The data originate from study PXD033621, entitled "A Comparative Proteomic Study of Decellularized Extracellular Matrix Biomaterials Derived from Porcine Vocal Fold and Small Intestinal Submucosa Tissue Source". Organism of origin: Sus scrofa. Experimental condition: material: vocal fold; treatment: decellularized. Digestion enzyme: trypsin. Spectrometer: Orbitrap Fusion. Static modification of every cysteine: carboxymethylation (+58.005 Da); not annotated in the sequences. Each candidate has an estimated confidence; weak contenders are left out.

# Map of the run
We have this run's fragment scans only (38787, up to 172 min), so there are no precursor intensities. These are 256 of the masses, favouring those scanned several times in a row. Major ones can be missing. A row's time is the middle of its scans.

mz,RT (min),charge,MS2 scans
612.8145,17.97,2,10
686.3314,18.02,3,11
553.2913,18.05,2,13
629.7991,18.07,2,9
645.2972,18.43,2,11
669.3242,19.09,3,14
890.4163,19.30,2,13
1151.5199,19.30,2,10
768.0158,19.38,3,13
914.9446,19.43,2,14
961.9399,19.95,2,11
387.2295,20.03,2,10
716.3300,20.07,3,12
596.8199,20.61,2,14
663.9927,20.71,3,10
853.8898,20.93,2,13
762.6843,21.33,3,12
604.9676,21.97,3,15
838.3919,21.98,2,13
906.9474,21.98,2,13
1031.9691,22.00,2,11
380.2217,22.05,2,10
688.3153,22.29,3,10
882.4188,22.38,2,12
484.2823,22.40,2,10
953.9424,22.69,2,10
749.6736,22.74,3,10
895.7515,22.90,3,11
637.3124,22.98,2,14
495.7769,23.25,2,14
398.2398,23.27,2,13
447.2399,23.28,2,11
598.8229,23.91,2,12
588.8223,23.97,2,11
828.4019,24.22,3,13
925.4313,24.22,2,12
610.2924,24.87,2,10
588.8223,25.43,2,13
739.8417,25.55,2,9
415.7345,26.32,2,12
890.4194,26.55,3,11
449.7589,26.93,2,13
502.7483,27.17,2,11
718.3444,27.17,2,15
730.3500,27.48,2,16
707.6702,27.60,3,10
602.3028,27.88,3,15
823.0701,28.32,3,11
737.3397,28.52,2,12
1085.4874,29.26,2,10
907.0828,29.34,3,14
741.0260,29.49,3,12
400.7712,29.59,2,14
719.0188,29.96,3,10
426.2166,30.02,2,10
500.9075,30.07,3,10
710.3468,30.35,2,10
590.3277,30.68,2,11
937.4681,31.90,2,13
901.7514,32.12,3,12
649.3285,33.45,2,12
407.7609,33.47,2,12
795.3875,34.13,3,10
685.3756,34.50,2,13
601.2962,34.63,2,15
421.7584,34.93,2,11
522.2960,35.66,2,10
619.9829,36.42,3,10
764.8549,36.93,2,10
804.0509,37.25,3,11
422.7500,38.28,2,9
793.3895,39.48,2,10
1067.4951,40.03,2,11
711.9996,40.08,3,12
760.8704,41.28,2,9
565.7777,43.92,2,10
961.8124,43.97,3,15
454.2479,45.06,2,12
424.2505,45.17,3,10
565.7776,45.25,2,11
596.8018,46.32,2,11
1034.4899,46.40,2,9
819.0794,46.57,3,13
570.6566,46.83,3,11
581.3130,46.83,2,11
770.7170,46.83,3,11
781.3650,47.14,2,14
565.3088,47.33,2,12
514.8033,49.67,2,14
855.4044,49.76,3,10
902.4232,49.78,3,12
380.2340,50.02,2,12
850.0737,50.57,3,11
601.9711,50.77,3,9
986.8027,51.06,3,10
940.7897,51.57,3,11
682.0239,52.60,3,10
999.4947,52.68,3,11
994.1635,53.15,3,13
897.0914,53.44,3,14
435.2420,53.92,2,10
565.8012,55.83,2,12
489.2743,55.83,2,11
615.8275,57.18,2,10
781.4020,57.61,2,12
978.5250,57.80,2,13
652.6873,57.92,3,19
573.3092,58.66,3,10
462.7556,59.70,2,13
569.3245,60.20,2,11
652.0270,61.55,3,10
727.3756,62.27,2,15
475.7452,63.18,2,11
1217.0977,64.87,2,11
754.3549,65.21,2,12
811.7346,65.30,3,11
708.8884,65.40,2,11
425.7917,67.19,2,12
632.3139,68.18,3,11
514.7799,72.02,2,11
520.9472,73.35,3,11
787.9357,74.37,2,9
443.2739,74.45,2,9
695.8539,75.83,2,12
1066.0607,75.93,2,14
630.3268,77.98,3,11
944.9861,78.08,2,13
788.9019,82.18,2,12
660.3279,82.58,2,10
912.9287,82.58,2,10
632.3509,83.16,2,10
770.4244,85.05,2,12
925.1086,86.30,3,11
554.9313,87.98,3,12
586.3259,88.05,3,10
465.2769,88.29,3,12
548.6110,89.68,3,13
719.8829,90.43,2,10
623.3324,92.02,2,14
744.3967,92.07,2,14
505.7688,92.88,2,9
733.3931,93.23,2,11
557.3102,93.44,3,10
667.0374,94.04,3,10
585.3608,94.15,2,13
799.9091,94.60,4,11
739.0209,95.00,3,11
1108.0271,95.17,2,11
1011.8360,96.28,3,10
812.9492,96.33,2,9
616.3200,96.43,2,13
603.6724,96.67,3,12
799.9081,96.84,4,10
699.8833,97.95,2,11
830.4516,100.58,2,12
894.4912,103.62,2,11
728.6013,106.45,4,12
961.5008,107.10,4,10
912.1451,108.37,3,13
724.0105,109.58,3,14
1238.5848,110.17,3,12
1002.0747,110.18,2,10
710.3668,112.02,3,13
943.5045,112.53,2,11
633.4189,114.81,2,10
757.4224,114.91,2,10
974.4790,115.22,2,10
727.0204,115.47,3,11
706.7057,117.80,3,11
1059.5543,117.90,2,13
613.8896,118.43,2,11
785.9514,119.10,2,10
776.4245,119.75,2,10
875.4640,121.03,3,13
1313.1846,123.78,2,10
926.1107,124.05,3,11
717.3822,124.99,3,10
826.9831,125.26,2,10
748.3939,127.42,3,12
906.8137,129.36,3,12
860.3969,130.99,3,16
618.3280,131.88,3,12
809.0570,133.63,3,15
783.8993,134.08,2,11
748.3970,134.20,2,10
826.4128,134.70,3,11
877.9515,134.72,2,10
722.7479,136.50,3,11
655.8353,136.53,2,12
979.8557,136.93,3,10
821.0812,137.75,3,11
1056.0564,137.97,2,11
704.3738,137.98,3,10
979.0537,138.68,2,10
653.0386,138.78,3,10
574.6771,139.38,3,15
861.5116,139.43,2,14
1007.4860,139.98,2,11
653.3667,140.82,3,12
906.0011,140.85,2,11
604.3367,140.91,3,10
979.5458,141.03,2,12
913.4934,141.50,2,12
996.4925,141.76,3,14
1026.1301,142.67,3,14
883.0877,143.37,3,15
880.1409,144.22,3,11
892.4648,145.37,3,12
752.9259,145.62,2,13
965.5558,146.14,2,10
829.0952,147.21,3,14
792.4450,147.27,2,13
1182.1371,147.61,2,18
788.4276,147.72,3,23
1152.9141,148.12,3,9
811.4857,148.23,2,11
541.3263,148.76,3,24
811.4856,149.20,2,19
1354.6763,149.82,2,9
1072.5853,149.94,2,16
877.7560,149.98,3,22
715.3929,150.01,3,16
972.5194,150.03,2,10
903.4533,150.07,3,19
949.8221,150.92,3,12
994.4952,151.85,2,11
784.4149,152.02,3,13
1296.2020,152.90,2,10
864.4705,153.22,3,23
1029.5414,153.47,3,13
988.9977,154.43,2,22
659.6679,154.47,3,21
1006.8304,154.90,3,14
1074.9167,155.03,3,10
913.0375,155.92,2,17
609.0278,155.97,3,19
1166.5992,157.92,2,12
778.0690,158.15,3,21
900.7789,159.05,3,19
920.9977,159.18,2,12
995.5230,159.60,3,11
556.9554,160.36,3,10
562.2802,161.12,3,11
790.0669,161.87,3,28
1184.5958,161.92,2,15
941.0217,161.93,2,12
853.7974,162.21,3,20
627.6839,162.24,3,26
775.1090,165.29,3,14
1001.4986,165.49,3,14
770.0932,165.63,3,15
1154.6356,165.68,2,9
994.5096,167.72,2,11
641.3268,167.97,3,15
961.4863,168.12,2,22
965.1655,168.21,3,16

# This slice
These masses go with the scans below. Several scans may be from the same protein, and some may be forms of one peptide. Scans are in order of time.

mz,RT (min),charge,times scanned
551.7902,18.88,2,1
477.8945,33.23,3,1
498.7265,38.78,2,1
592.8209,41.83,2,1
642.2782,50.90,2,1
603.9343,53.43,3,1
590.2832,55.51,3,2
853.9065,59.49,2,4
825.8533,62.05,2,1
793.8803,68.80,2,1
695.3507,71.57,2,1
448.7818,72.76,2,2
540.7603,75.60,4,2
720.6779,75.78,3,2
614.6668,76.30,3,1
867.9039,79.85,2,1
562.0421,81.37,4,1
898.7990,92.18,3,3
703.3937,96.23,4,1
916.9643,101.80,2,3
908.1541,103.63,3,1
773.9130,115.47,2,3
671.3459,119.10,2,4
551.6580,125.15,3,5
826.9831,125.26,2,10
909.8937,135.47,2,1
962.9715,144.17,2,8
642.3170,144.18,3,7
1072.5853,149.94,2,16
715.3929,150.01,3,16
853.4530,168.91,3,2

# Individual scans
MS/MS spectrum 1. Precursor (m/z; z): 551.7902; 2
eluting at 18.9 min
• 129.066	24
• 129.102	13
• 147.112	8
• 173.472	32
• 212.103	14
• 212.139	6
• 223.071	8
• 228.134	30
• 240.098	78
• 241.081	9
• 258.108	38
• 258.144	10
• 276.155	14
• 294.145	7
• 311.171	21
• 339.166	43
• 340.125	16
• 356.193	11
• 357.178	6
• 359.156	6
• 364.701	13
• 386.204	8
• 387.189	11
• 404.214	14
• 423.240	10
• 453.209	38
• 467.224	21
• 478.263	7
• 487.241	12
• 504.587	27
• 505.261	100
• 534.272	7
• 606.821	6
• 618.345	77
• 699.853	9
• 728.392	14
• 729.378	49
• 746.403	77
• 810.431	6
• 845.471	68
Proposed sequence: EQVQITQEK 0.99
From: Titin (A0A8D1LTL5)
Assignments:
147.112  y1 +K
276.155  y2 +E
404.214  y3 +Q
505.261  y4 +T
618.345  y5 +I
746.403  y6 +Q
845.471  y7 +V
423.240  y7²⁺
258.108  b2 +EQ
357.178  b3 +V
129.102  y1-H2O
258.144  y2-H2O
386.204  y3-H2O
387.189  y3-NH3
728.392  y6-H2O
729.378  y6-NH3
364.701  y6-H2O²⁺
478.263  y8-H2O²⁺
240.098  b2-H2O
241.081  b2-NH3
339.166  b3-H2O
467.224  b4-H2O
228.134  QV internal
356.193  QVQ internal
359.156  TQE internal

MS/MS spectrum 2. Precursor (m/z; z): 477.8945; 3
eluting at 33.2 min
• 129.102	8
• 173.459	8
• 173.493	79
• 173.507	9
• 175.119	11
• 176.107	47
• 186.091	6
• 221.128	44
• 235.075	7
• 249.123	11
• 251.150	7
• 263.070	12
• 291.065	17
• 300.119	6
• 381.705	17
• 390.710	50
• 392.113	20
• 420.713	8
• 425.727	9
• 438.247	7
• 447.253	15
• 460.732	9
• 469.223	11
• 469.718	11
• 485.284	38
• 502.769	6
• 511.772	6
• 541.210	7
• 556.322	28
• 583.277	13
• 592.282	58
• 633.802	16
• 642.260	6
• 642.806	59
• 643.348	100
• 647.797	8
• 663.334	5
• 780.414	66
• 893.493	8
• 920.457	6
Proposed sequence: FTCEIHSAPNVR 0.99
From: Titin (A0A8D1LTL5)
Assignments:
175.119  y1 +R
485.284  y4 +PNV
556.322  y5 +A
643.348  y6 +S
780.414  y7 +H
390.710  y7²⁺
893.493  y8 +I
447.253  y8²⁺
511.772  y9²⁺ +E
592.282  y10²⁺ +C
642.806  y11²⁺ +T
249.123  b2 +FT
381.705  y7-H2O²⁺
438.247  y8-H2O²⁺
502.769  y9-H2O²⁺
583.277  y10-H2O²⁺
633.802  y11-H2O²⁺
221.128  a2
235.075  TC-CO internal
251.150  IH internal
263.070  TC internal
291.065  CE internal
392.113  TCE internal
541.210  CEIH internal

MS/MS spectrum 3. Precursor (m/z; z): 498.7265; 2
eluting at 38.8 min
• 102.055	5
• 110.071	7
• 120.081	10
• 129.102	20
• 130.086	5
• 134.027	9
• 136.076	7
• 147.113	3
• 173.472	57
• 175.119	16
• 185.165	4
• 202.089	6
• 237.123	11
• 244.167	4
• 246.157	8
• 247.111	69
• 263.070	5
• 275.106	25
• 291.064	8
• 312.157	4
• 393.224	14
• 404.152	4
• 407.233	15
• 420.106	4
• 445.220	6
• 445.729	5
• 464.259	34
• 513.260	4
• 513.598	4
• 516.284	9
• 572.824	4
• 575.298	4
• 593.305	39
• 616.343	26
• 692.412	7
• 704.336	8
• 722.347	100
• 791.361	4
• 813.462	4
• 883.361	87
Proposed sequence: ICEEAFAR 0.99
From: 2-oxoglutarate dehydrogenase complex component E1 (A0A480IZC4)
Assignments:
175.119  y1 +R
246.157  y2 +A
393.224  y3 +F
464.259  y4 +A
593.305  y5 +E
722.347  y6 +E
883.361  y7 +C
275.106  b2 +IC
404.152  b3 +E
575.298  y5-H2O
704.336  y6-H2O
247.111  a2
263.070  CE-CO internal
291.064  CE internal
420.106  CEE internal
102.055  immonium E
120.081  immonium F

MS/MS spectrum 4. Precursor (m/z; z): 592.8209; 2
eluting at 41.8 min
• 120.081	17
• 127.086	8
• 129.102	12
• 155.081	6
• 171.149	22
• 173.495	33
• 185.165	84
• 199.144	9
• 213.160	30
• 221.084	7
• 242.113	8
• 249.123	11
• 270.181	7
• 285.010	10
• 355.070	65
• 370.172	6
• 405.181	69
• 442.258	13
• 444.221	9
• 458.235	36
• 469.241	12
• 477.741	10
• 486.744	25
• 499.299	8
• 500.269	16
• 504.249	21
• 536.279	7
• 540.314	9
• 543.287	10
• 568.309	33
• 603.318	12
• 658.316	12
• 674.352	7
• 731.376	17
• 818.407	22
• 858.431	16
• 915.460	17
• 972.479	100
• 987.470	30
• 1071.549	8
Proposed sequence: IVGPSGAVVPCK 0.99
From: Filamin-A isoform 2 (A0A286ZNR2)
Assignments:
405.181  y3 +PCK
504.249  y4 +V
603.318  y5 +V
674.352  y6 +A
731.376  y7 +G
818.407  y8 +S
915.460  y9 +P
458.235  y9²⁺
972.479  y10 +G
486.744  y10²⁺
1071.549  y11 +V
536.279  y11²⁺
213.160  b2 +IV
270.181  b3 +G
129.102  y1-H2O
477.741  y10-H2O²⁺
185.165  a2
127.086  GP-CO internal
155.081  GP internal
242.113  GPS internal
Looks chimeric with: VVESLDVGPDR (2+), giving b2 199.144, y4 444.221, y5 543.287, y6 658.316, y8 858.431, y9 987.470

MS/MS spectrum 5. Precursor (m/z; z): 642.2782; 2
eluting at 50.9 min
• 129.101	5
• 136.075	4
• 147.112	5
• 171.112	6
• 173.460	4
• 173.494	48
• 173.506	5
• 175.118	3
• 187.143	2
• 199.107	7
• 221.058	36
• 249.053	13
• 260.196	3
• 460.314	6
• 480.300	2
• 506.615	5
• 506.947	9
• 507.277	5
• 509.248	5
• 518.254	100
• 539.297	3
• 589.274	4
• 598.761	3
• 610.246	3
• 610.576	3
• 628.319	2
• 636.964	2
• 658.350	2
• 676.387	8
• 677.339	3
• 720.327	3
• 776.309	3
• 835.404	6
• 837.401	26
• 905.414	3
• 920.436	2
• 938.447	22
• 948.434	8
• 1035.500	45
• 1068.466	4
Proposed sequence: SCPTCTDSLLK 0.99
From: Inter-alpha-trypsin inhibitor heavy chain H3 (ITIH3, A0A8D1VC03)
Assignments:
147.112  y1 +K
260.196  y2 +L
460.314  y4 +SL
676.387  y6 +TD
837.401  y7 +C
938.447  y8 +T
1035.500  y9 +P
518.254  y9²⁺
598.761  y10²⁺ +C
249.053  b2 +SC
129.101  y1-H2O
920.436  y8-H2O
509.248  y9-H2O²⁺
221.058  a2
171.112  PT-CO internal
199.107  PT internal

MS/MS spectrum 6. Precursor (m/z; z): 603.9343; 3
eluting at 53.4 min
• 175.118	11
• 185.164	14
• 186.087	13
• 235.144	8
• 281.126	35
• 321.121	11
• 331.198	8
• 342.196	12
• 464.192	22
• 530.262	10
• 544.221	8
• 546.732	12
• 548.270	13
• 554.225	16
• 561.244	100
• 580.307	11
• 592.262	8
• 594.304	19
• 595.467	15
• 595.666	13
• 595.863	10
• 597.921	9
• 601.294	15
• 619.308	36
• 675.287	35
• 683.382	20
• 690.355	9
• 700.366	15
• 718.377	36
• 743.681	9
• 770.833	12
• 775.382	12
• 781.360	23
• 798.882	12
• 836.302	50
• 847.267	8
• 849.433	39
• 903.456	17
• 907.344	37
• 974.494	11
Proposed sequence: SPYTVAVGQACNPGACR 0.99
From: Filamin-A isoform 2 (A0A286ZNR2)
Assignments:
175.118  y1 +R
464.192  y4 +GAC
561.244  y5 +P
281.126  y5²⁺
675.287  y6 +N
836.302  y7 +C
907.344  y8 +A
548.270  b5
619.308  b6 +A
718.377  b7 +V
903.456  b9 +GQ
974.494  b10 +A
544.221  y5-NH3
530.262  b5-H2O
601.294  b6-H2O
700.366  b7-H2O
186.087  GQ internal

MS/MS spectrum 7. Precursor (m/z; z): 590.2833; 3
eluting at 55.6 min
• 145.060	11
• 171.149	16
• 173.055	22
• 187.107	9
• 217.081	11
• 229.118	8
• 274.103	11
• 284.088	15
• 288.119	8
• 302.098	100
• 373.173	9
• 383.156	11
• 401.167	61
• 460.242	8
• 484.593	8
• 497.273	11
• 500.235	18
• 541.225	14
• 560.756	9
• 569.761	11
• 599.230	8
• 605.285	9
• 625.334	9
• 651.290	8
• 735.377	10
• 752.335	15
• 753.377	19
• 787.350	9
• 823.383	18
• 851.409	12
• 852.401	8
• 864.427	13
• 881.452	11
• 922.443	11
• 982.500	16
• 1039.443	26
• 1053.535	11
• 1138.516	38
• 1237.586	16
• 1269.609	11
Proposed sequence: DGEVVSEATQQQHEVL 0.99
From: Desmin (DES, P02540)
Assignments:
497.273  y4
625.334  y5 +Q
881.452  y7 +QQ
982.500  y8 +T
1053.535  y9 +A
1269.609  y11 +SE
173.055  b2 +DG
302.098  b3 +E
401.167  b4 +V
500.235  b5 +V
787.350  b8 +SEA
735.377  y6-H2O
864.427  y7-NH3
284.088  b3-H2O
383.156  b4-H2O
145.060  a2
274.103  a3
373.173  a4
187.107  VS internal
217.081  SE internal
229.118  EV internal
288.119  SEA internal

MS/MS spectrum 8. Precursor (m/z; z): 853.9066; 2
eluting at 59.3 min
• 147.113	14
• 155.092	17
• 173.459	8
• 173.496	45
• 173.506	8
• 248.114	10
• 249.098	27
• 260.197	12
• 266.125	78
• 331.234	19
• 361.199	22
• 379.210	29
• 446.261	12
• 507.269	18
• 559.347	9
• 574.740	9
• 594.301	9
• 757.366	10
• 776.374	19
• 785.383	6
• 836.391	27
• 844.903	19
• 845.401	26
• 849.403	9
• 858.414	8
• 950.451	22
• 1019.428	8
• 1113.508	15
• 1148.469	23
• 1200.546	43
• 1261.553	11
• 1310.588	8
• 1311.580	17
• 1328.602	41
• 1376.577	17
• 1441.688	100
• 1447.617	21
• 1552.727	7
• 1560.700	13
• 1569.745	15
Proposed sequence: HQIQSYTCEIDALK 0.99
From: Desmin (DES, P02540)
Assignments:
147.113  y1 +K
260.197  y2 +L
331.234  y3 +A
446.261  y4 +D
559.347  y5 +I
849.403  y7 +CE
950.451  y8 +T
1113.508  y9 +Y
1200.546  y10 +S
1328.602  y11 +Q
1441.688  y12 +I
1569.745  y13 +Q
785.383  y13²⁺
266.125  b2 +HQ
379.210  b3 +I
507.269  b4 +Q
594.301  b5 +S
757.366  b6 +Y
858.414  b7 +T
1019.428  b8 +C
1148.469  b9 +E
574.740  b9²⁺
1261.553  b10 +I
1376.577  b11 +D
1447.617  b12 +A
1560.700  b13 +L
1310.588  y11-H2O
1311.580  y11-NH3
1552.727  y13-NH3
776.374  y13-H2O²⁺
248.114  b2-H2O
249.098  b2-NH3
361.199  b3-H2O
844.903  precursor-H2O²⁺
845.401  precursor-NH3²⁺

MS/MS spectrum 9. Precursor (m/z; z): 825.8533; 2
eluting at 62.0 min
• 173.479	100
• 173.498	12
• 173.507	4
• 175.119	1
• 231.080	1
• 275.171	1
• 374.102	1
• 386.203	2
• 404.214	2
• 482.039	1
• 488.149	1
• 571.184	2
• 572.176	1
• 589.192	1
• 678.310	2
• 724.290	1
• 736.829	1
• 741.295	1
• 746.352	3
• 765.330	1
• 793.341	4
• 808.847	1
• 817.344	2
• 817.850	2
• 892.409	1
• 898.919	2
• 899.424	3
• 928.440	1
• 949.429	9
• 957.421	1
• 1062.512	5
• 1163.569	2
Proposed sequence: CPDNTLGVDCIEQK 0.99
From: Nidogen-1 (NID1, F1RGY5)
Assignments:
275.171  y2 +QK
404.214  y3 +E
678.310  y5 +CI
793.341  y6 +D
892.409  y7 +V
949.429  y8 +G
1062.512  y9 +L
1163.569  y10 +T
374.102  b3 +CPD
488.149  b4 +N
589.192  b5 +T
386.203  y3-H2O
736.829  y13-NH3²⁺
571.184  b5-H2O
231.080  a2
817.344  precursor-NH3²⁺
817.850  precursor-NH3²⁺ M+1

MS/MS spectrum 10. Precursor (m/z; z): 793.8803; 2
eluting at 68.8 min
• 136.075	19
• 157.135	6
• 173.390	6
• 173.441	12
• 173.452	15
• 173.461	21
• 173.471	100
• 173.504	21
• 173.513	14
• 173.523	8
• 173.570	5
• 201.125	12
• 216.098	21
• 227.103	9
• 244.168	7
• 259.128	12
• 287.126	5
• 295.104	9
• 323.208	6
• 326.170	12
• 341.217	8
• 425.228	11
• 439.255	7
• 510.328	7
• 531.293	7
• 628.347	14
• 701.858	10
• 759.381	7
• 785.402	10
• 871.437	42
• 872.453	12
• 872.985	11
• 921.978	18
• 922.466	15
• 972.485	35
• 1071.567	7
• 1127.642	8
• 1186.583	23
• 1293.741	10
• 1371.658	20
Proposed sequence: SQGQDVTPSVYFMK 0.90
From: Ubiquitin carboxyl-terminal hydrolase isozyme L3 (UCHL3, Q06AB3)
Assignments:
871.437  y7
972.485  y8 +T
1186.583  y10 +DV
1371.658  y12 +GQ
216.098  b2 +SQ
136.075  immonium Y

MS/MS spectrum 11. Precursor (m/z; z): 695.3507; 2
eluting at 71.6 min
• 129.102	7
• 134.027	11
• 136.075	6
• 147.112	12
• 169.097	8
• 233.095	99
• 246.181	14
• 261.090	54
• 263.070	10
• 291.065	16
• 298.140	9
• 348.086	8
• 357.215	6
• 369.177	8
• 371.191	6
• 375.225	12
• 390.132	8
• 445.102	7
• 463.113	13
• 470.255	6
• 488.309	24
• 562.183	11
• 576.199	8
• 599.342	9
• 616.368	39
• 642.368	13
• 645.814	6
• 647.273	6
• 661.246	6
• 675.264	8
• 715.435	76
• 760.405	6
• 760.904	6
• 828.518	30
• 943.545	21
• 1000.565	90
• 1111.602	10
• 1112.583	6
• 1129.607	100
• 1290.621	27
Proposed sequence: VCEGDIVQLEVK 0.99
From: Titin (A0A8D1LTL5)
Assignments:
147.112  y1 +K
246.181  y2 +V
375.225  y3 +E
488.309  y4 +L
616.368  y5 +Q
715.435  y6 +V
828.518  y7 +I
943.545  y8 +D
1000.565  y9 +G
1129.607  y10 +E
1290.621  y11 +C
645.814  y11²⁺
261.090  b2 +VC
390.132  b3 +E
562.183  b5 +GD
675.264  b6 +I
129.102  y1-H2O
357.215  y3-H2O
599.342  y5-NH3
1111.602  y10-H2O
1112.583  y10-NH3
233.095  a2
647.273  a6
263.070  CE-CO internal
291.065  CE internal
348.086  CEG internal
371.191  QLE internal
463.113  CEGD internal

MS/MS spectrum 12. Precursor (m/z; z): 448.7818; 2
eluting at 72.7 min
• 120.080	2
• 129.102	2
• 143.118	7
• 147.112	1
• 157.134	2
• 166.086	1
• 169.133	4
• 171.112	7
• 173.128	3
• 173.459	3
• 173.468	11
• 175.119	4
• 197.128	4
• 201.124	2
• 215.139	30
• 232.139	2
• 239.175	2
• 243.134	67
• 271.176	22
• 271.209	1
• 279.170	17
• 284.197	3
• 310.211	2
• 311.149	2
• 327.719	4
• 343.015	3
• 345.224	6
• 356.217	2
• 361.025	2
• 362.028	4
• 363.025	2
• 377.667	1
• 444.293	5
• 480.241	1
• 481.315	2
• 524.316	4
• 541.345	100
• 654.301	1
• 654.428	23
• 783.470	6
Proposed sequence: IEIPVIGR 0.90
From: Titin (A0A480SN35)
Assignments:
175.119  y1 +R
232.139  y2 +G
345.224  y3 +I
444.293  y4 +V
541.345  y5 +P
271.176  y5²⁺
654.428  y6 +I
327.719  y6²⁺
783.470  y7 +E
243.134  b2 +IE
356.217  b3 +I
524.316  y5-NH3
215.139  a2
143.118  IG-CO internal
169.133  PV-CO internal
171.112  IG internal
197.128  PV internal
310.211  IPV internal

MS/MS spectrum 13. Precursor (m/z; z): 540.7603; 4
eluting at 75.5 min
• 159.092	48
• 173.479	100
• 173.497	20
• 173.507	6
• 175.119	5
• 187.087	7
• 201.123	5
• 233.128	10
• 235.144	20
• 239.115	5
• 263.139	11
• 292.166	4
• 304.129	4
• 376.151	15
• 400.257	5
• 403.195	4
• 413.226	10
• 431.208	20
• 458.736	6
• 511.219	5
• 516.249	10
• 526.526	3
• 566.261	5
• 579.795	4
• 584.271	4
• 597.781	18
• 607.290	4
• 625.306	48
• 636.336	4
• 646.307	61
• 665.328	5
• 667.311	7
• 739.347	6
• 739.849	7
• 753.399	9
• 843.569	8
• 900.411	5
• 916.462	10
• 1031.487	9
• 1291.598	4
Proposed sequence: VYVSSFWPYDYKPDTHR 0.99
From: Sarcalumenin (SRL, F1RK48)
Assignments:
175.119  y1 +R
413.226  y3 +TH
625.306  y5 +PD
753.399  y6 +K
916.462  y7 +Y
458.736  y7²⁺
1031.487  y8 +D
516.249  y8²⁺
597.781  y9²⁺ +Y
1291.598  y10 +P
646.307  y10²⁺
431.208  y10³⁺
739.347  y11²⁺ +W
263.139  b2 +VY
607.290  y5-H2O
665.328  b6-H2O
235.144  a2
239.115  TH internal
292.166  YK internal
376.151  PYD internal
667.311  PYDYK internal
159.092  immonium W
739.849  y11²⁺ M+1

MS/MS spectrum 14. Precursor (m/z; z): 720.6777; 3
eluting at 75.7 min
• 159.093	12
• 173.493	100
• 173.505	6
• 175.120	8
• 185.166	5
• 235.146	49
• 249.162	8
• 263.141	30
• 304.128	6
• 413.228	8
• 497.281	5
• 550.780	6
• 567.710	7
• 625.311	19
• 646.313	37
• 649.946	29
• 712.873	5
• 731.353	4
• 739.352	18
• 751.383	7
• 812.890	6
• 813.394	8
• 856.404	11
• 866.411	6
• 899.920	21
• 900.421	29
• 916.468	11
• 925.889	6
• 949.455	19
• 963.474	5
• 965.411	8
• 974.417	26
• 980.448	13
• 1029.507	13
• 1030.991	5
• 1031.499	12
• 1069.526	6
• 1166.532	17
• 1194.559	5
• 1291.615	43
Same neutral mass as scan 13, in a different charge state and at about the same time. The peaks in common include scan 13's y1, y3, y5, y7, y8, y10, y10²⁺ and y11²⁺.
Proposed sequence: VYVSSFWPYDYKPDTHR 0.99
From: Sarcalumenin (SRL, F1RK48)
Assignments:
175.120  y1 +R
413.228  y3 +TH
625.311  y5 +PD
916.468  y7 +YK
1031.499  y8 +D
1194.559  y9 +Y
1291.615  y10 +P
646.313  y10²⁺
739.352  y11²⁺ +W
812.890  y12²⁺ +F
856.404  y13²⁺ +S
899.920  y14²⁺ +S
949.455  y15²⁺ +V
1030.991  y16²⁺ +Y
263.141  b2 +VY
235.146  a2
159.093  immonium W
813.394  y12²⁺ M+1
900.421  y14²⁺ M+1

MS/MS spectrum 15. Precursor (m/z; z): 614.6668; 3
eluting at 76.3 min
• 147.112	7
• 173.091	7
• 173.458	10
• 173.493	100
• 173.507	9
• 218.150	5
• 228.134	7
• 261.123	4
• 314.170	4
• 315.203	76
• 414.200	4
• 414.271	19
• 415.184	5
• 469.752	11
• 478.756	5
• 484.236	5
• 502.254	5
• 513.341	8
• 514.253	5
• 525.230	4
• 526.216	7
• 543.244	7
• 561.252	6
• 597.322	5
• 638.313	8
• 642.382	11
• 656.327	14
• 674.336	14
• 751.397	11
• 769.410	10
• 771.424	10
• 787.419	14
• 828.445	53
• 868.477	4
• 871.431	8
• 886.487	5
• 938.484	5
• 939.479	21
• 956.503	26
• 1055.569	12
Proposed sequence: ATSTAELLVQGEEVVPAK 0.99
From: Titin (A0A8D1LTL5)
Assignments:
147.112  y1 +K
218.150  y2 +A
315.203  y3 +P
414.271  y4 +V
513.341  y5 +V
642.382  y6 +E
771.424  y7 +E
828.445  y8 +G
956.503  y9 +Q
478.756  y9²⁺
1055.569  y10 +V
173.091  b2 +AT
561.252  b6
674.336  b7 +L
787.419  b8 +L
886.487  b9 +V
938.484  y9-H2O
939.479  y9-NH3
469.752  y9-H2O²⁺
414.200  b5-H2O
543.244  b6-H2O
656.327  b7-H2O
769.410  b8-H2O
868.477  b9-H2O
228.134  VQ internal
314.170  AEL internal
415.184  GEEV internal

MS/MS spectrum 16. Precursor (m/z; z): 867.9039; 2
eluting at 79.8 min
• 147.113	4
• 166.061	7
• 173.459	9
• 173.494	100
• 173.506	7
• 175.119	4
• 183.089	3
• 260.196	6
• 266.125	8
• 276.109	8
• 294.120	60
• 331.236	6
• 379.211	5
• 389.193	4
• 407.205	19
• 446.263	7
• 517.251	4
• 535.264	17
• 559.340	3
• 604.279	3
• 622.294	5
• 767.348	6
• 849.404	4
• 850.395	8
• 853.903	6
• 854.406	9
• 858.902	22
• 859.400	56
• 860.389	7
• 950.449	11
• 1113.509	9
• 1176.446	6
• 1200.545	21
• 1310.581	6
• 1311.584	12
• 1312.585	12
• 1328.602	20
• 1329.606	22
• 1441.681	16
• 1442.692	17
Relative to scan 8, the neutral mass is about 27.99 Da heavier. The peaks in common include scan 8's y4, y5, y7, y8, y9, y10, y11 and y12. Moved by the same mass: that scan's b2 to 294.120, b3 to 407.205, b4 to 535.264, b5 to 622.294, b9 to 1176.446.
Proposed sequence: (fo)-HQIQSYTCEIDALK 0.90
From: Desmin (DES, P02540)
Assignments:
147.113  y1 +K
260.196  y2 +L
331.236  y3 +A
446.263  y4 +D
559.340  y5 +I
849.404  y7 +CE
950.449  y8 +T
1113.509  y9 +Y
1200.545  y10 +S
1328.602  y11 +Q
1441.681  y12 +I
166.061  b1 +(fo)-H
294.120  b2 +Q
407.205  b3 +I
535.264  b4 +Q
622.294  b5 +S
1176.446  b9
1310.581  y11-H2O
1311.584  y11-NH3
276.109  b2-H2O
389.193  b3-H2O
517.251  b4-H2O
604.279  b5-H2O
767.348  b6-H2O
266.125  a2
379.211  a3
858.902  precursor-H2O²⁺
859.400  precursor-NH3²⁺
1312.585  y11-NH3 M+1
1329.606  y11 M+1
1442.692  y12 M+1

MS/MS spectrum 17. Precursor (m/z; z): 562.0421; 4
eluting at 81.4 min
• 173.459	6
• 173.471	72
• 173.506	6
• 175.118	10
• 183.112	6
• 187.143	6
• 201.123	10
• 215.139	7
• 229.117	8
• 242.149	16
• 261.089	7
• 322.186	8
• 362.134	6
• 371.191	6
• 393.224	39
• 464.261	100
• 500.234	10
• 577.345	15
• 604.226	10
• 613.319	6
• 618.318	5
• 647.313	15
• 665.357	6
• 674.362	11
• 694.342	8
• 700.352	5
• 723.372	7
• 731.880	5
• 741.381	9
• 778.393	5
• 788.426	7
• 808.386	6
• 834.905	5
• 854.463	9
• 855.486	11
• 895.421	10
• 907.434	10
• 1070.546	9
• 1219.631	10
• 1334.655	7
Proposed sequence: LQEEIQLKEEAENNLAAFR 0.99
From: Desmin (DES, P02540)
Assignments:
175.118  y1 +R
322.186  y2 +F
393.224  y3 +A
464.261  y4 +A
577.345  y5 +L
242.149  b2 +LQ
371.191  b3 +E
500.234  b4 +E
613.319  b5 +I
741.381  b6 +Q
854.463  b7 +L
834.905  b14²⁺
674.362  y6-NH3
723.372  b6-H2O

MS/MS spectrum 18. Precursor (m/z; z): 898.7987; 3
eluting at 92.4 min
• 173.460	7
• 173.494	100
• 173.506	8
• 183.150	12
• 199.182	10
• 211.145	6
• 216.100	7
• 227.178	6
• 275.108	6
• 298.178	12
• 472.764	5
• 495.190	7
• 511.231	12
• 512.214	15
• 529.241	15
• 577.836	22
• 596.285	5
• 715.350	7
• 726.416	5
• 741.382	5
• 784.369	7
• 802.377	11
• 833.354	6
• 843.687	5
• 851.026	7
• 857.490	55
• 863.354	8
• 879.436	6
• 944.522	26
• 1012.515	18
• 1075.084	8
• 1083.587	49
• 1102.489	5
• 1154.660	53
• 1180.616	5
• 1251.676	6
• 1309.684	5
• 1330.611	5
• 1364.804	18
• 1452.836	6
Proposed sequence: NTNAGAPPGTAYQSPLPLSPGSLSAVAR 0.90
From: 2-oxoglutarate dehydrogenase complex component E1 (A0A480IZC4)
Assignments:
857.490  y9
944.522  y10 +S
472.764  y10²⁺
1154.660  y12 +PL
577.836  y12²⁺
1364.804  y14 +PL
726.416  y15²⁺ +S
1083.587  y22²⁺
216.100  b2 +NT
529.241  b6
1330.611  b14
1075.084  y22-NH3²⁺
511.231  b6-H2O
512.214  b6-NH3
183.150  PL-CO internal
211.145  PL internal
298.178  SPL internal

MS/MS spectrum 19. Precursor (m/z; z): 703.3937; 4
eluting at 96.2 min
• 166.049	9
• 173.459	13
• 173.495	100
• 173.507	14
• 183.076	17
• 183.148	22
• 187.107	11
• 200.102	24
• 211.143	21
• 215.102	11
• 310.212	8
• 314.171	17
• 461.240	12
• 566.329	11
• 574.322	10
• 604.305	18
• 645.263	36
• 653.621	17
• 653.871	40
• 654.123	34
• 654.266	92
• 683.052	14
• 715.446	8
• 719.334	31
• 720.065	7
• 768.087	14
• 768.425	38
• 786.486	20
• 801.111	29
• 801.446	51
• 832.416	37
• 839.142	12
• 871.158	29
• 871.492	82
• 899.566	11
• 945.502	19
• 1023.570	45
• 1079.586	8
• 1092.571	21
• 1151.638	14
Proposed sequence: AQPLVGAQPNVDKLVEDHLAVQSLIR 0.90
From: 2-oxoglutarate dehydrogenase complex component E1 (A0A480IZC4)
Assignments:
715.446  y6
786.486  y7 +A
899.566  y8 +L
1023.570  y18²⁺
768.087  y21³⁺ +GAQ
801.111  y22³⁺ +V
871.158  y24³⁺ +PL
653.621  y24⁴⁺
200.102  b2 +AQ
566.329  b6
183.076  b2-NH3
310.212  PLV internal
653.871  y24⁴⁺ M+1
654.123  y24⁴⁺ M+2
768.425  y21³⁺ M+1
801.446  y22³⁺ M+1
871.492  y24³⁺ M+1
Looks chimeric with: DVVFLIDGSEGVR (2+), giving b2 215.102, b3 314.171, b4 461.240, b5 574.322, y6 604.305, y7 719.334, y8 832.416, y9 945.502, y10 1092.571

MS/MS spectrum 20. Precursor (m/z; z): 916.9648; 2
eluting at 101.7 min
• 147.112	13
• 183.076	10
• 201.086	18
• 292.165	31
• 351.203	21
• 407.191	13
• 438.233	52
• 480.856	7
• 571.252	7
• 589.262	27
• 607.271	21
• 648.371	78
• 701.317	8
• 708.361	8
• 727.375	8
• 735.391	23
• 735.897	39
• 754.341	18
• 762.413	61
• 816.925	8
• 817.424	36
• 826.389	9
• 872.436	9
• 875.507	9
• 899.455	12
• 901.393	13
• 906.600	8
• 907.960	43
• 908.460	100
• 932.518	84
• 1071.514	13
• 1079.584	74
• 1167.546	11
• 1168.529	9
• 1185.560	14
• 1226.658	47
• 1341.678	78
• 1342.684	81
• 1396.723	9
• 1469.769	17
Proposed sequence: EAYKDFFGINPISGFK 0.99
From: Sarcalumenin (SRL, F1RK48)
Assignments:
147.112  y1 +K
351.203  y3 +GF
438.233  y4 +S
648.371  y6 +PI
762.413  y7 +N
875.507  y8 +I
932.518  y9 +G
1079.584  y10 +F
1226.658  y11 +F
1341.678  y12 +D
1469.769  y13 +K
735.391  y13²⁺
816.925  y14²⁺ +Y
201.086  b2 +EA
607.271  b5 +YKD
754.341  b6 +F
1071.514  b9 +FGI
1185.560  b10 +N
183.076  b2-H2O
589.262  b5-H2O
1167.546  b10-H2O
1168.529  b10-NH3
907.960  precursor-H2O²⁺
908.460  precursor-NH3²⁺
292.165  YK internal
407.191  YKD internal
735.897  y13²⁺ M+1
1342.684  y12 M+1

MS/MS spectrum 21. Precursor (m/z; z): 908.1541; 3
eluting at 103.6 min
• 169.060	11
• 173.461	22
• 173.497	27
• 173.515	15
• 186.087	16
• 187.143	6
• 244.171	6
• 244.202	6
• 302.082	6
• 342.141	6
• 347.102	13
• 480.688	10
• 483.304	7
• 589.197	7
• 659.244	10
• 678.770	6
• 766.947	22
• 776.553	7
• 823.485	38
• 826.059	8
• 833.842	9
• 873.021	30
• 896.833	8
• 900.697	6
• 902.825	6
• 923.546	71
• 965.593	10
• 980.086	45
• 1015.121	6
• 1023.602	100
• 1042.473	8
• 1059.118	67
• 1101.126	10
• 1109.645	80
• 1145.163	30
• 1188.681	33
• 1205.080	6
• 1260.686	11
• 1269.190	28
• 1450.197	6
Proposed sequence: GQCSATASLTVLPLVEEPPREVVLR 0.99
From: Titin (A0A8D1LTL5)
Assignments:
965.593  y8
483.304  y8²⁺
766.947  y13²⁺
823.485  y14²⁺ +L
873.021  y15²⁺ +V
923.546  y16²⁺ +T
980.086  y17²⁺ +L
1023.602  y18²⁺ +S
1059.118  y19²⁺ +A
1109.645  y20²⁺ +T
1145.163  y21²⁺ +A
1188.681  y22²⁺ +S
1269.190  y23²⁺ +C
186.087  b2 +GQ
347.102  b3 +C
1101.126  y20-NH3²⁺
1260.686  y23-NH3²⁺
169.060  b2-NH3
589.197  b6-NH3
659.244  b7-H2O

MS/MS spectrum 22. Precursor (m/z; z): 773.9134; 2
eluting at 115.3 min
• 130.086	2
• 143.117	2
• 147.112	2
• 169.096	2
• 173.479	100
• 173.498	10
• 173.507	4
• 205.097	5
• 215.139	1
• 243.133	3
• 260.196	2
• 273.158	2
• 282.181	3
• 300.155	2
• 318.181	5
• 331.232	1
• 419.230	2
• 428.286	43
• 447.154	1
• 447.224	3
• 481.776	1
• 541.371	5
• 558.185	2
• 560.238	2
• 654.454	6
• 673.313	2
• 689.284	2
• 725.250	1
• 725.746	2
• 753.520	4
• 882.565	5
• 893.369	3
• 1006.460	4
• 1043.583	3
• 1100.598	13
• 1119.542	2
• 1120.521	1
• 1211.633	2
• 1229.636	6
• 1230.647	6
Proposed sequence: FGLEGCEVLIPALK 0.99
From: 2-oxoglutarate dehydrogenase complex component E1 (A0A480IZC4)
Assignments:
147.112  y1 +K
260.196  y2 +L
331.232  y3 +A
428.286  y4 +P
541.371  y5 +I
654.454  y6 +L
753.520  y7 +V
882.565  y8 +E
1043.583  y9 +C
1100.598  y10 +G
1229.636  y11 +E
205.097  b2 +FG
318.181  b3 +L
447.224  b4 +E
893.369  b8
1006.460  b9 +L
1119.542  b10 +I
130.086  y1-NH3
1211.633  y11-H2O
419.230  a4
169.096  PA internal
215.139  LE-CO internal
243.133  LE internal
282.181  IPA internal
300.155  GLE internal
447.154  GCEV internal
1230.647  y11 M+1

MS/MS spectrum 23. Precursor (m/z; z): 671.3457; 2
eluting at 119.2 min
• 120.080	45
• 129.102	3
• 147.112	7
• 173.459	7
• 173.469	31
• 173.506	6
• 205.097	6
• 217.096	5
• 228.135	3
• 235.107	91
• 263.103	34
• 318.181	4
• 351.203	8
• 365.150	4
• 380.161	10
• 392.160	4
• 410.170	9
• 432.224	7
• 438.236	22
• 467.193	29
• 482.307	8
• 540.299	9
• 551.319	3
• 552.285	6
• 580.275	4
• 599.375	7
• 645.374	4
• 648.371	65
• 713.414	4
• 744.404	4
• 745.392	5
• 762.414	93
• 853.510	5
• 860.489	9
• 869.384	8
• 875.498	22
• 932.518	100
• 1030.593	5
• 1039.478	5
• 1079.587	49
Relative to scan 20, the neutral mass is about 491.24 Da lighter. Shared peaks include scan 20's y1, y3, y4, y6, y7, y8, y9 and y10. Shifted by that mass: scan 20's b6 to 263.103 (b2 here), b9 to 580.275 (b5 here).
Proposed sequence: DFFGINPISGFK 0.99
From: Sarcalumenin (SRL, F1RK48)
Assignments:
147.112  y1 +K
351.203  y3 +GF
438.236  y4 +S
551.319  y5 +I
648.371  y6 +P
762.414  y7 +N
875.498  y8 +I
932.518  y9 +G
1079.587  y10 +F
540.299  y10²⁺
263.103  b2 +DF
410.170  b3 +F
467.193  b4 +G
580.275  b5 +I
129.102  y1-H2O
744.404  y7-H2O
745.392  y7-NH3
392.160  b3-H2O
235.107  a2
552.285  a5
205.097  FG internal
228.135  IN internal
318.181  FGI internal
432.224  FGIN internal
120.080  immonium F

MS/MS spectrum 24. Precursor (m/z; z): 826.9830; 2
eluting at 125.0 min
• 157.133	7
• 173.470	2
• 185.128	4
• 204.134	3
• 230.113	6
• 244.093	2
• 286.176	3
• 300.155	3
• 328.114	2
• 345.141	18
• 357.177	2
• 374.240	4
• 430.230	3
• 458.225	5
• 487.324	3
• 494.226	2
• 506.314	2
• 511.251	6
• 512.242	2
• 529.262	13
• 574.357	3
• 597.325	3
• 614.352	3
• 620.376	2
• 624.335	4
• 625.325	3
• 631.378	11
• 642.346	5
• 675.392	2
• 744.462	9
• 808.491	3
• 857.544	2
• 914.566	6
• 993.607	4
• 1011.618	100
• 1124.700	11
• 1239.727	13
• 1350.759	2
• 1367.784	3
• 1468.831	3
Proposed sequence: AITQDLPGLLGSLGLGK 0.99
From: Sarcalumenin (SRL, F1RK48)
Assignments:
204.134  y2 +GK
374.240  y4 +GL
487.324  y5 +L
574.357  y6 +S
631.378  y7 +G
744.462  y8 +L
857.544  y9 +L
914.566  y10 +G
1011.618  y11 +P
506.314  y11²⁺
1124.700  y12 +L
1239.727  y13 +D
1367.784  y14 +Q
1468.831  y15 +T
185.128  b2 +AI
286.176  b3 +T
529.262  b5 +QD
642.346  b6 +L
614.352  y7-NH3
993.607  y11-H2O
1350.759  y14-NH3
675.392  y14-H2O²⁺
511.251  b5-H2O
624.335  b6-H2O
625.325  b6-NH3
157.133  a2
230.113  TQ internal
244.093  QD internal
345.141  TQD internal
357.177  QDL internal
458.225  ITQD internal

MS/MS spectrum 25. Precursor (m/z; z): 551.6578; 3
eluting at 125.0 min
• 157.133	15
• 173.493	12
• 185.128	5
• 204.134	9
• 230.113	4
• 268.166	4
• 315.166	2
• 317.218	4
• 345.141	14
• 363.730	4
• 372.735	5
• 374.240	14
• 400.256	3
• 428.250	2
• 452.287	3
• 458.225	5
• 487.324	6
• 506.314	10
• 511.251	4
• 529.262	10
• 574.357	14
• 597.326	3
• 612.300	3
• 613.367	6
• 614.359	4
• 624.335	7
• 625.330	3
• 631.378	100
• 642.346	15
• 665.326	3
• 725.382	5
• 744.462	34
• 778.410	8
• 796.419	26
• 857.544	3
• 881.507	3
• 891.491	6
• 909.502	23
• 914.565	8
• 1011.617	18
Same neutral mass as scan 24, in a different charge state and at about the same time. The peaks in common include scan 24's y5, y6, y7, y8, y9, y10, y11 and y11²⁺.
Proposed sequence: AITQDLPGLLGSLGLGK 0.99
From: Sarcalumenin (SRL, F1RK48)
Assignments:
204.134  y2 +GK
317.218  y3 +L
374.240  y4 +G
487.324  y5 +L
574.357  y6 +S
631.378  y7 +G
744.462  y8 +L
372.735  y8²⁺
857.544  y9 +L
914.565  y10 +G
1011.617  y11 +P
506.314  y11²⁺
185.128  b2 +AI
529.262  b5 +TQD
642.346  b6 +L
796.419  b8 +PG
909.502  b9 +L
613.367  y7-H2O
363.730  y8-H2O²⁺
268.166  b3-H2O
511.251  b5-H2O
624.335  b6-H2O
778.410  b8-H2O
891.491  b9-H2O
157.133  a2
881.507  a9
230.113  TQ internal
315.166  GSLG internal
345.141  TQD internal
458.225  ITQD internal

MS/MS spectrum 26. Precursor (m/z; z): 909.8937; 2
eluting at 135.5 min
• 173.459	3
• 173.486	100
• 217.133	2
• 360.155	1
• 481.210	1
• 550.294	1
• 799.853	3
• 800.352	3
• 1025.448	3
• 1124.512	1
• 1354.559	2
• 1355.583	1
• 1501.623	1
Proposed sequence: GYPFN(deam)DVCQWFIDR 0.90
From: Sarcalumenin (SRL, F1RK48)
Assignments:
550.294  y4
1025.448  y7 +CQW
1124.512  y8 +V
1354.559  y10 +N(deam)D
1501.623  y11 +F
799.853  y12²⁺ +P
800.352  y12²⁺ M+1

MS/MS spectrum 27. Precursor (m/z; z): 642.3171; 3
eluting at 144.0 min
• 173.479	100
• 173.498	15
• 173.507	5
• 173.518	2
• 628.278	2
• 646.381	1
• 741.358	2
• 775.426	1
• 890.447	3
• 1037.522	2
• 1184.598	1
Proposed sequence: QAAPCVLFFDELDSIAK 0.90
From: Transitional endoplasmic reticulum ATPase (VCP, P03974)
Assignments:
646.381  y6
775.426  y7 +E
890.447  y8 +D
1037.522  y9 +F
1184.598  y10 +F
628.278  b6
741.358  b7 +L

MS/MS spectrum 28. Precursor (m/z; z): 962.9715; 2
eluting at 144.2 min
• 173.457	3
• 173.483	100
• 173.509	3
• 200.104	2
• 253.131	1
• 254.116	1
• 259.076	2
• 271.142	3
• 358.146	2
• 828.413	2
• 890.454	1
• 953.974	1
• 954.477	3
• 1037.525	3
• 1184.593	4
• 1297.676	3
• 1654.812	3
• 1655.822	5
Same neutral mass as scan 27, in a different charge state and at about the same time. Recurring here: scan 27's y8, y9 and y10.
Proposed sequence: QAAPCVLFFDELDSIAK 0.90
From: Transitional endoplasmic reticulum ATPase (VCP, P03974)
Assignments:
890.454  y8
1037.525  y9 +F
1184.593  y10 +F
1297.676  y11 +L
1654.812  y14 +PCV
200.104  b2 +QA
271.142  b3 +A
253.131  b3-H2O
254.116  b3-NH3
953.974  precursor-H2O²⁺
954.477  precursor-NH3²⁺
1655.822  y14 M+1

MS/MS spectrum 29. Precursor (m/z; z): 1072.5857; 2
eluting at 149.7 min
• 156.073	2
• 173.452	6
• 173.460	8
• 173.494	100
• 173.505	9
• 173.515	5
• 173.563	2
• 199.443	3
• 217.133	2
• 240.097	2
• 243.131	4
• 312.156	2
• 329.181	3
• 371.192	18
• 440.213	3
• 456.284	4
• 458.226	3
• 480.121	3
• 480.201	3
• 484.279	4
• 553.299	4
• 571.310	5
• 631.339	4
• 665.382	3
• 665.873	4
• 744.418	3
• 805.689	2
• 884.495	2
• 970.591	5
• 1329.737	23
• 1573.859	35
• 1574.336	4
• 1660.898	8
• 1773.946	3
Proposed sequence: LEQLSPFPFDLLLQEVQK 0.90
From: 2-oxoglutarate dehydrogenase complex component E1 (A0A480IZC4)
Assignments:
631.339  y5
744.418  y6 +L
970.591  y8 +LL
1329.737  y11 +PFD
665.382  y11²⁺
1573.859  y13 +PF
1660.898  y14 +S
1773.946  y15 +L
243.131  b2 +LE
371.192  b3 +Q
484.279  b4 +L
571.310  b5 +S
553.299  b5-H2O
456.284  a4
329.181  QLS internal
458.226  EQLS internal

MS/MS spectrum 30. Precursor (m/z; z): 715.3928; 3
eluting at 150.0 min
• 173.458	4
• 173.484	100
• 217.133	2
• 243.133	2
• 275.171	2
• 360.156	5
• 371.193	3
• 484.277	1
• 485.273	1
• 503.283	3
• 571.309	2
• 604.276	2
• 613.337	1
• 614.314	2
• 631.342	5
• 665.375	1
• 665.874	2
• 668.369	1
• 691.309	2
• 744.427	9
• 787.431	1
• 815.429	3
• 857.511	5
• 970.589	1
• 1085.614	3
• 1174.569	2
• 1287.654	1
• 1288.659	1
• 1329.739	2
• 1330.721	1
The same neutral mass as scan 29, in a different charge state and at about the same time. Recurring here: that scan's b3, b4, b5, y5, y6, y8, y11 and y11²⁺.
Proposed sequence: LEQLSPFPFDLLLQEVQK 0.99
From: 2-oxoglutarate dehydrogenase complex component E1 (A0A480IZC4)
Assignments:
275.171  y2 +QK
503.283  y4 +EV
631.342  y5 +Q
744.427  y6 +L
857.511  y7 +L
970.589  y8 +L
1085.614  y9 +D
1329.739  y11 +PF
665.375  y11²⁺
787.431  y13²⁺ +PF
243.133  b2 +LE
371.193  b3 +Q
484.277  b4 +L
571.309  b5 +S
668.369  b6 +P
815.429  b7 +F
1174.569  b10 +PFD
1287.654  b11 +L
485.273  y4-H2O
613.337  y5-H2O
614.314  y5-NH3
360.156  PFD internal
604.276  PFPFD internal
665.874  y11²⁺ M+1
1288.659  b11 M+1

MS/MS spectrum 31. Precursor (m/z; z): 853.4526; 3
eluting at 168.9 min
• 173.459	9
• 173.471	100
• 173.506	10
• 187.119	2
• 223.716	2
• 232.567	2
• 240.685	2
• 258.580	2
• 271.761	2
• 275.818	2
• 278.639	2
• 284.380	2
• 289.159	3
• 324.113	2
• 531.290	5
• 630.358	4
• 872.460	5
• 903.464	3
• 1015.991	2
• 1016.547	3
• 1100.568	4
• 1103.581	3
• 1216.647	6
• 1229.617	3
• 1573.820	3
Proposed sequence: DLFLREEISLLEDLNQVIENR 0.99
From: Sarcalumenin (SRL, F1RK48)
Assignments:
289.159  y2 +NR
531.290  y4 +IE
630.358  y5 +V
872.460  y7 +NQ
1100.568  y9 +DL
1229.617  y10 +E
903.464  b7
1016.547  b8 +I
1103.581  b9 +S
1216.647  b10 +L
1573.820  b13 +LED

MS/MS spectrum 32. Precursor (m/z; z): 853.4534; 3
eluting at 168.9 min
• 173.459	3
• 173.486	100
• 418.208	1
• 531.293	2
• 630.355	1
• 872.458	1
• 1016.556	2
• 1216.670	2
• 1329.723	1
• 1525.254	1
The same precursor as scan 31 and at about the same time. Recurring here: scan 31's b8, b10, y4, y5 and y7.
Proposed sequence: DLFLREEISLLEDLNQVIENR 0.90
From: Sarcalumenin (SRL, F1RK48)
Assignments:
418.208  y3 +ENR
531.293  y4 +I
630.355  y5 +V
872.458  y7 +NQ
1016.556  b8
1216.670  b10 +SL
1329.723  b11 +L

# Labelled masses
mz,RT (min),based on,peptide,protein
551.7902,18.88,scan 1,EQVQITQEK,Titin (A0A8D1LTL5)
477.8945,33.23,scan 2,FTCEIHSAPNVR,Titin (A0A8D1LTL5)
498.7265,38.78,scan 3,ICEEAFAR,2-oxoglutarate dehydrogenase complex component E1 (A0A480IZC4)
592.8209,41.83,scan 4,IVGPSGAVVPCK,Filamin-A isoform 2 (A0A286ZNR2)
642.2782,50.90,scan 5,SCPTCTDSLLK,ITIH3
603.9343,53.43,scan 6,SPYTVAVGQACNPGACR,Filamin-A isoform 2 (A0A286ZNR2)
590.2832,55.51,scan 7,DGEVVSEATQQQHEVL,DES
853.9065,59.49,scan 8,HQIQSYTCEIDALK,DES
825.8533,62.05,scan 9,CPDNTLGVDCIEQK,NID1
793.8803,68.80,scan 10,SQGQDVTPSVYFMK,UCHL3
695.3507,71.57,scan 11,VCEGDIVQLEVK,Titin (A0A8D1LTL5)
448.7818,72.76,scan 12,IEIPVIGR,Titin (A0A480SN35)
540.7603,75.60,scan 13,VYVSSFWPYDYKPDTHR,SRL
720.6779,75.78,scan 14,VYVSSFWPYDYKPDTHR,SRL
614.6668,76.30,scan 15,ATSTAELLVQGEEVVPAK,Titin (A0A8D1LTL5)
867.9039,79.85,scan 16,(fo)-HQIQSYTCEIDALK,DES
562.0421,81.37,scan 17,LQEEIQLKEEAENNLAAFR,DES
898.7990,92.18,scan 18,NTNAGAPPGTAYQSPLPLSPGSLSAVAR,2-oxoglutarate dehydrogenase complex component E1 (A0A480IZC4)
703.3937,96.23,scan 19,AQPLVGAQPNVDKLVEDHLAVQSLIR,2-oxoglutarate dehydrogenase complex component E1 (A0A480IZC4)
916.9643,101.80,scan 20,EAYKDFFGINPISGFK,SRL
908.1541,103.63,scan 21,GQCSATASLTVLPLVEEPPREVVLR,Titin (A0A8D1LTL5)
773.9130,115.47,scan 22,FGLEGCEVLIPALK,2-oxoglutarate dehydrogenase complex component E1 (A0A480IZC4)
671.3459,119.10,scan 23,DFFGINPISGFK,SRL
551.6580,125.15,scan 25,AITQDLPGLLGSLGLGK,SRL
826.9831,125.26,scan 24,AITQDLPGLLGSLGLGK,SRL
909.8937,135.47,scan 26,GYPFN(deam)DVCQWFIDR,SRL
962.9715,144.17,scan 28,QAAPCVLFFDELDSIAK,VCP
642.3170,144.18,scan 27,QAAPCVLFFDELDSIAK,VCP
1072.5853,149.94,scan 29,LEQLSPFPFDLLLQEVQK,2-oxoglutarate dehydrogenase complex component E1 (A0A480IZC4)
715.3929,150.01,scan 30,LEQLSPFPFDLLLQEVQK,2-oxoglutarate dehydrogenase complex component E1 (A0A480IZC4)
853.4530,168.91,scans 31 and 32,DLFLREEISLLEDLNQVIENR,SRL

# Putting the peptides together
- Scans 1, 2, 11, 15 and 21: 5 peptides of Titin (A0A8D1LTL5). These scans cover residues 185-202, 582-590, 2306-2317, 4449-4460 and 26812-26836 of its 27023 residues.
- Scans 3, 18, 19, 22, 29 and 30: 5 peptides of 2-oxoglutarate dehydrogenase complex component E1 (A0A480IZC4). These scans cover residues 82-135, 293-306, 580-587 and 945-962 of its 1038 residues.
- Scans 4 and 6: 2 peptides of Filamin-A isoform 2 (A0A286ZNR2). These scans cover residues 468-484 and 1008-1019 of its 2647 residues.
- Scans 7, 8, 16 and 17: 3 peptides of Desmin (DES, P02540). These scans cover residues 195-213, 327-340 and 456-471 of its 471 residues.
- Scans 13, 14, 20, 23, 24, 25, 26, 31 and 32: 6 peptides of Sarcalumenin (SRL, F1RK48). These scans cover residues 535-548, 619-656, 730-745 and 765-781 of its 804 residues.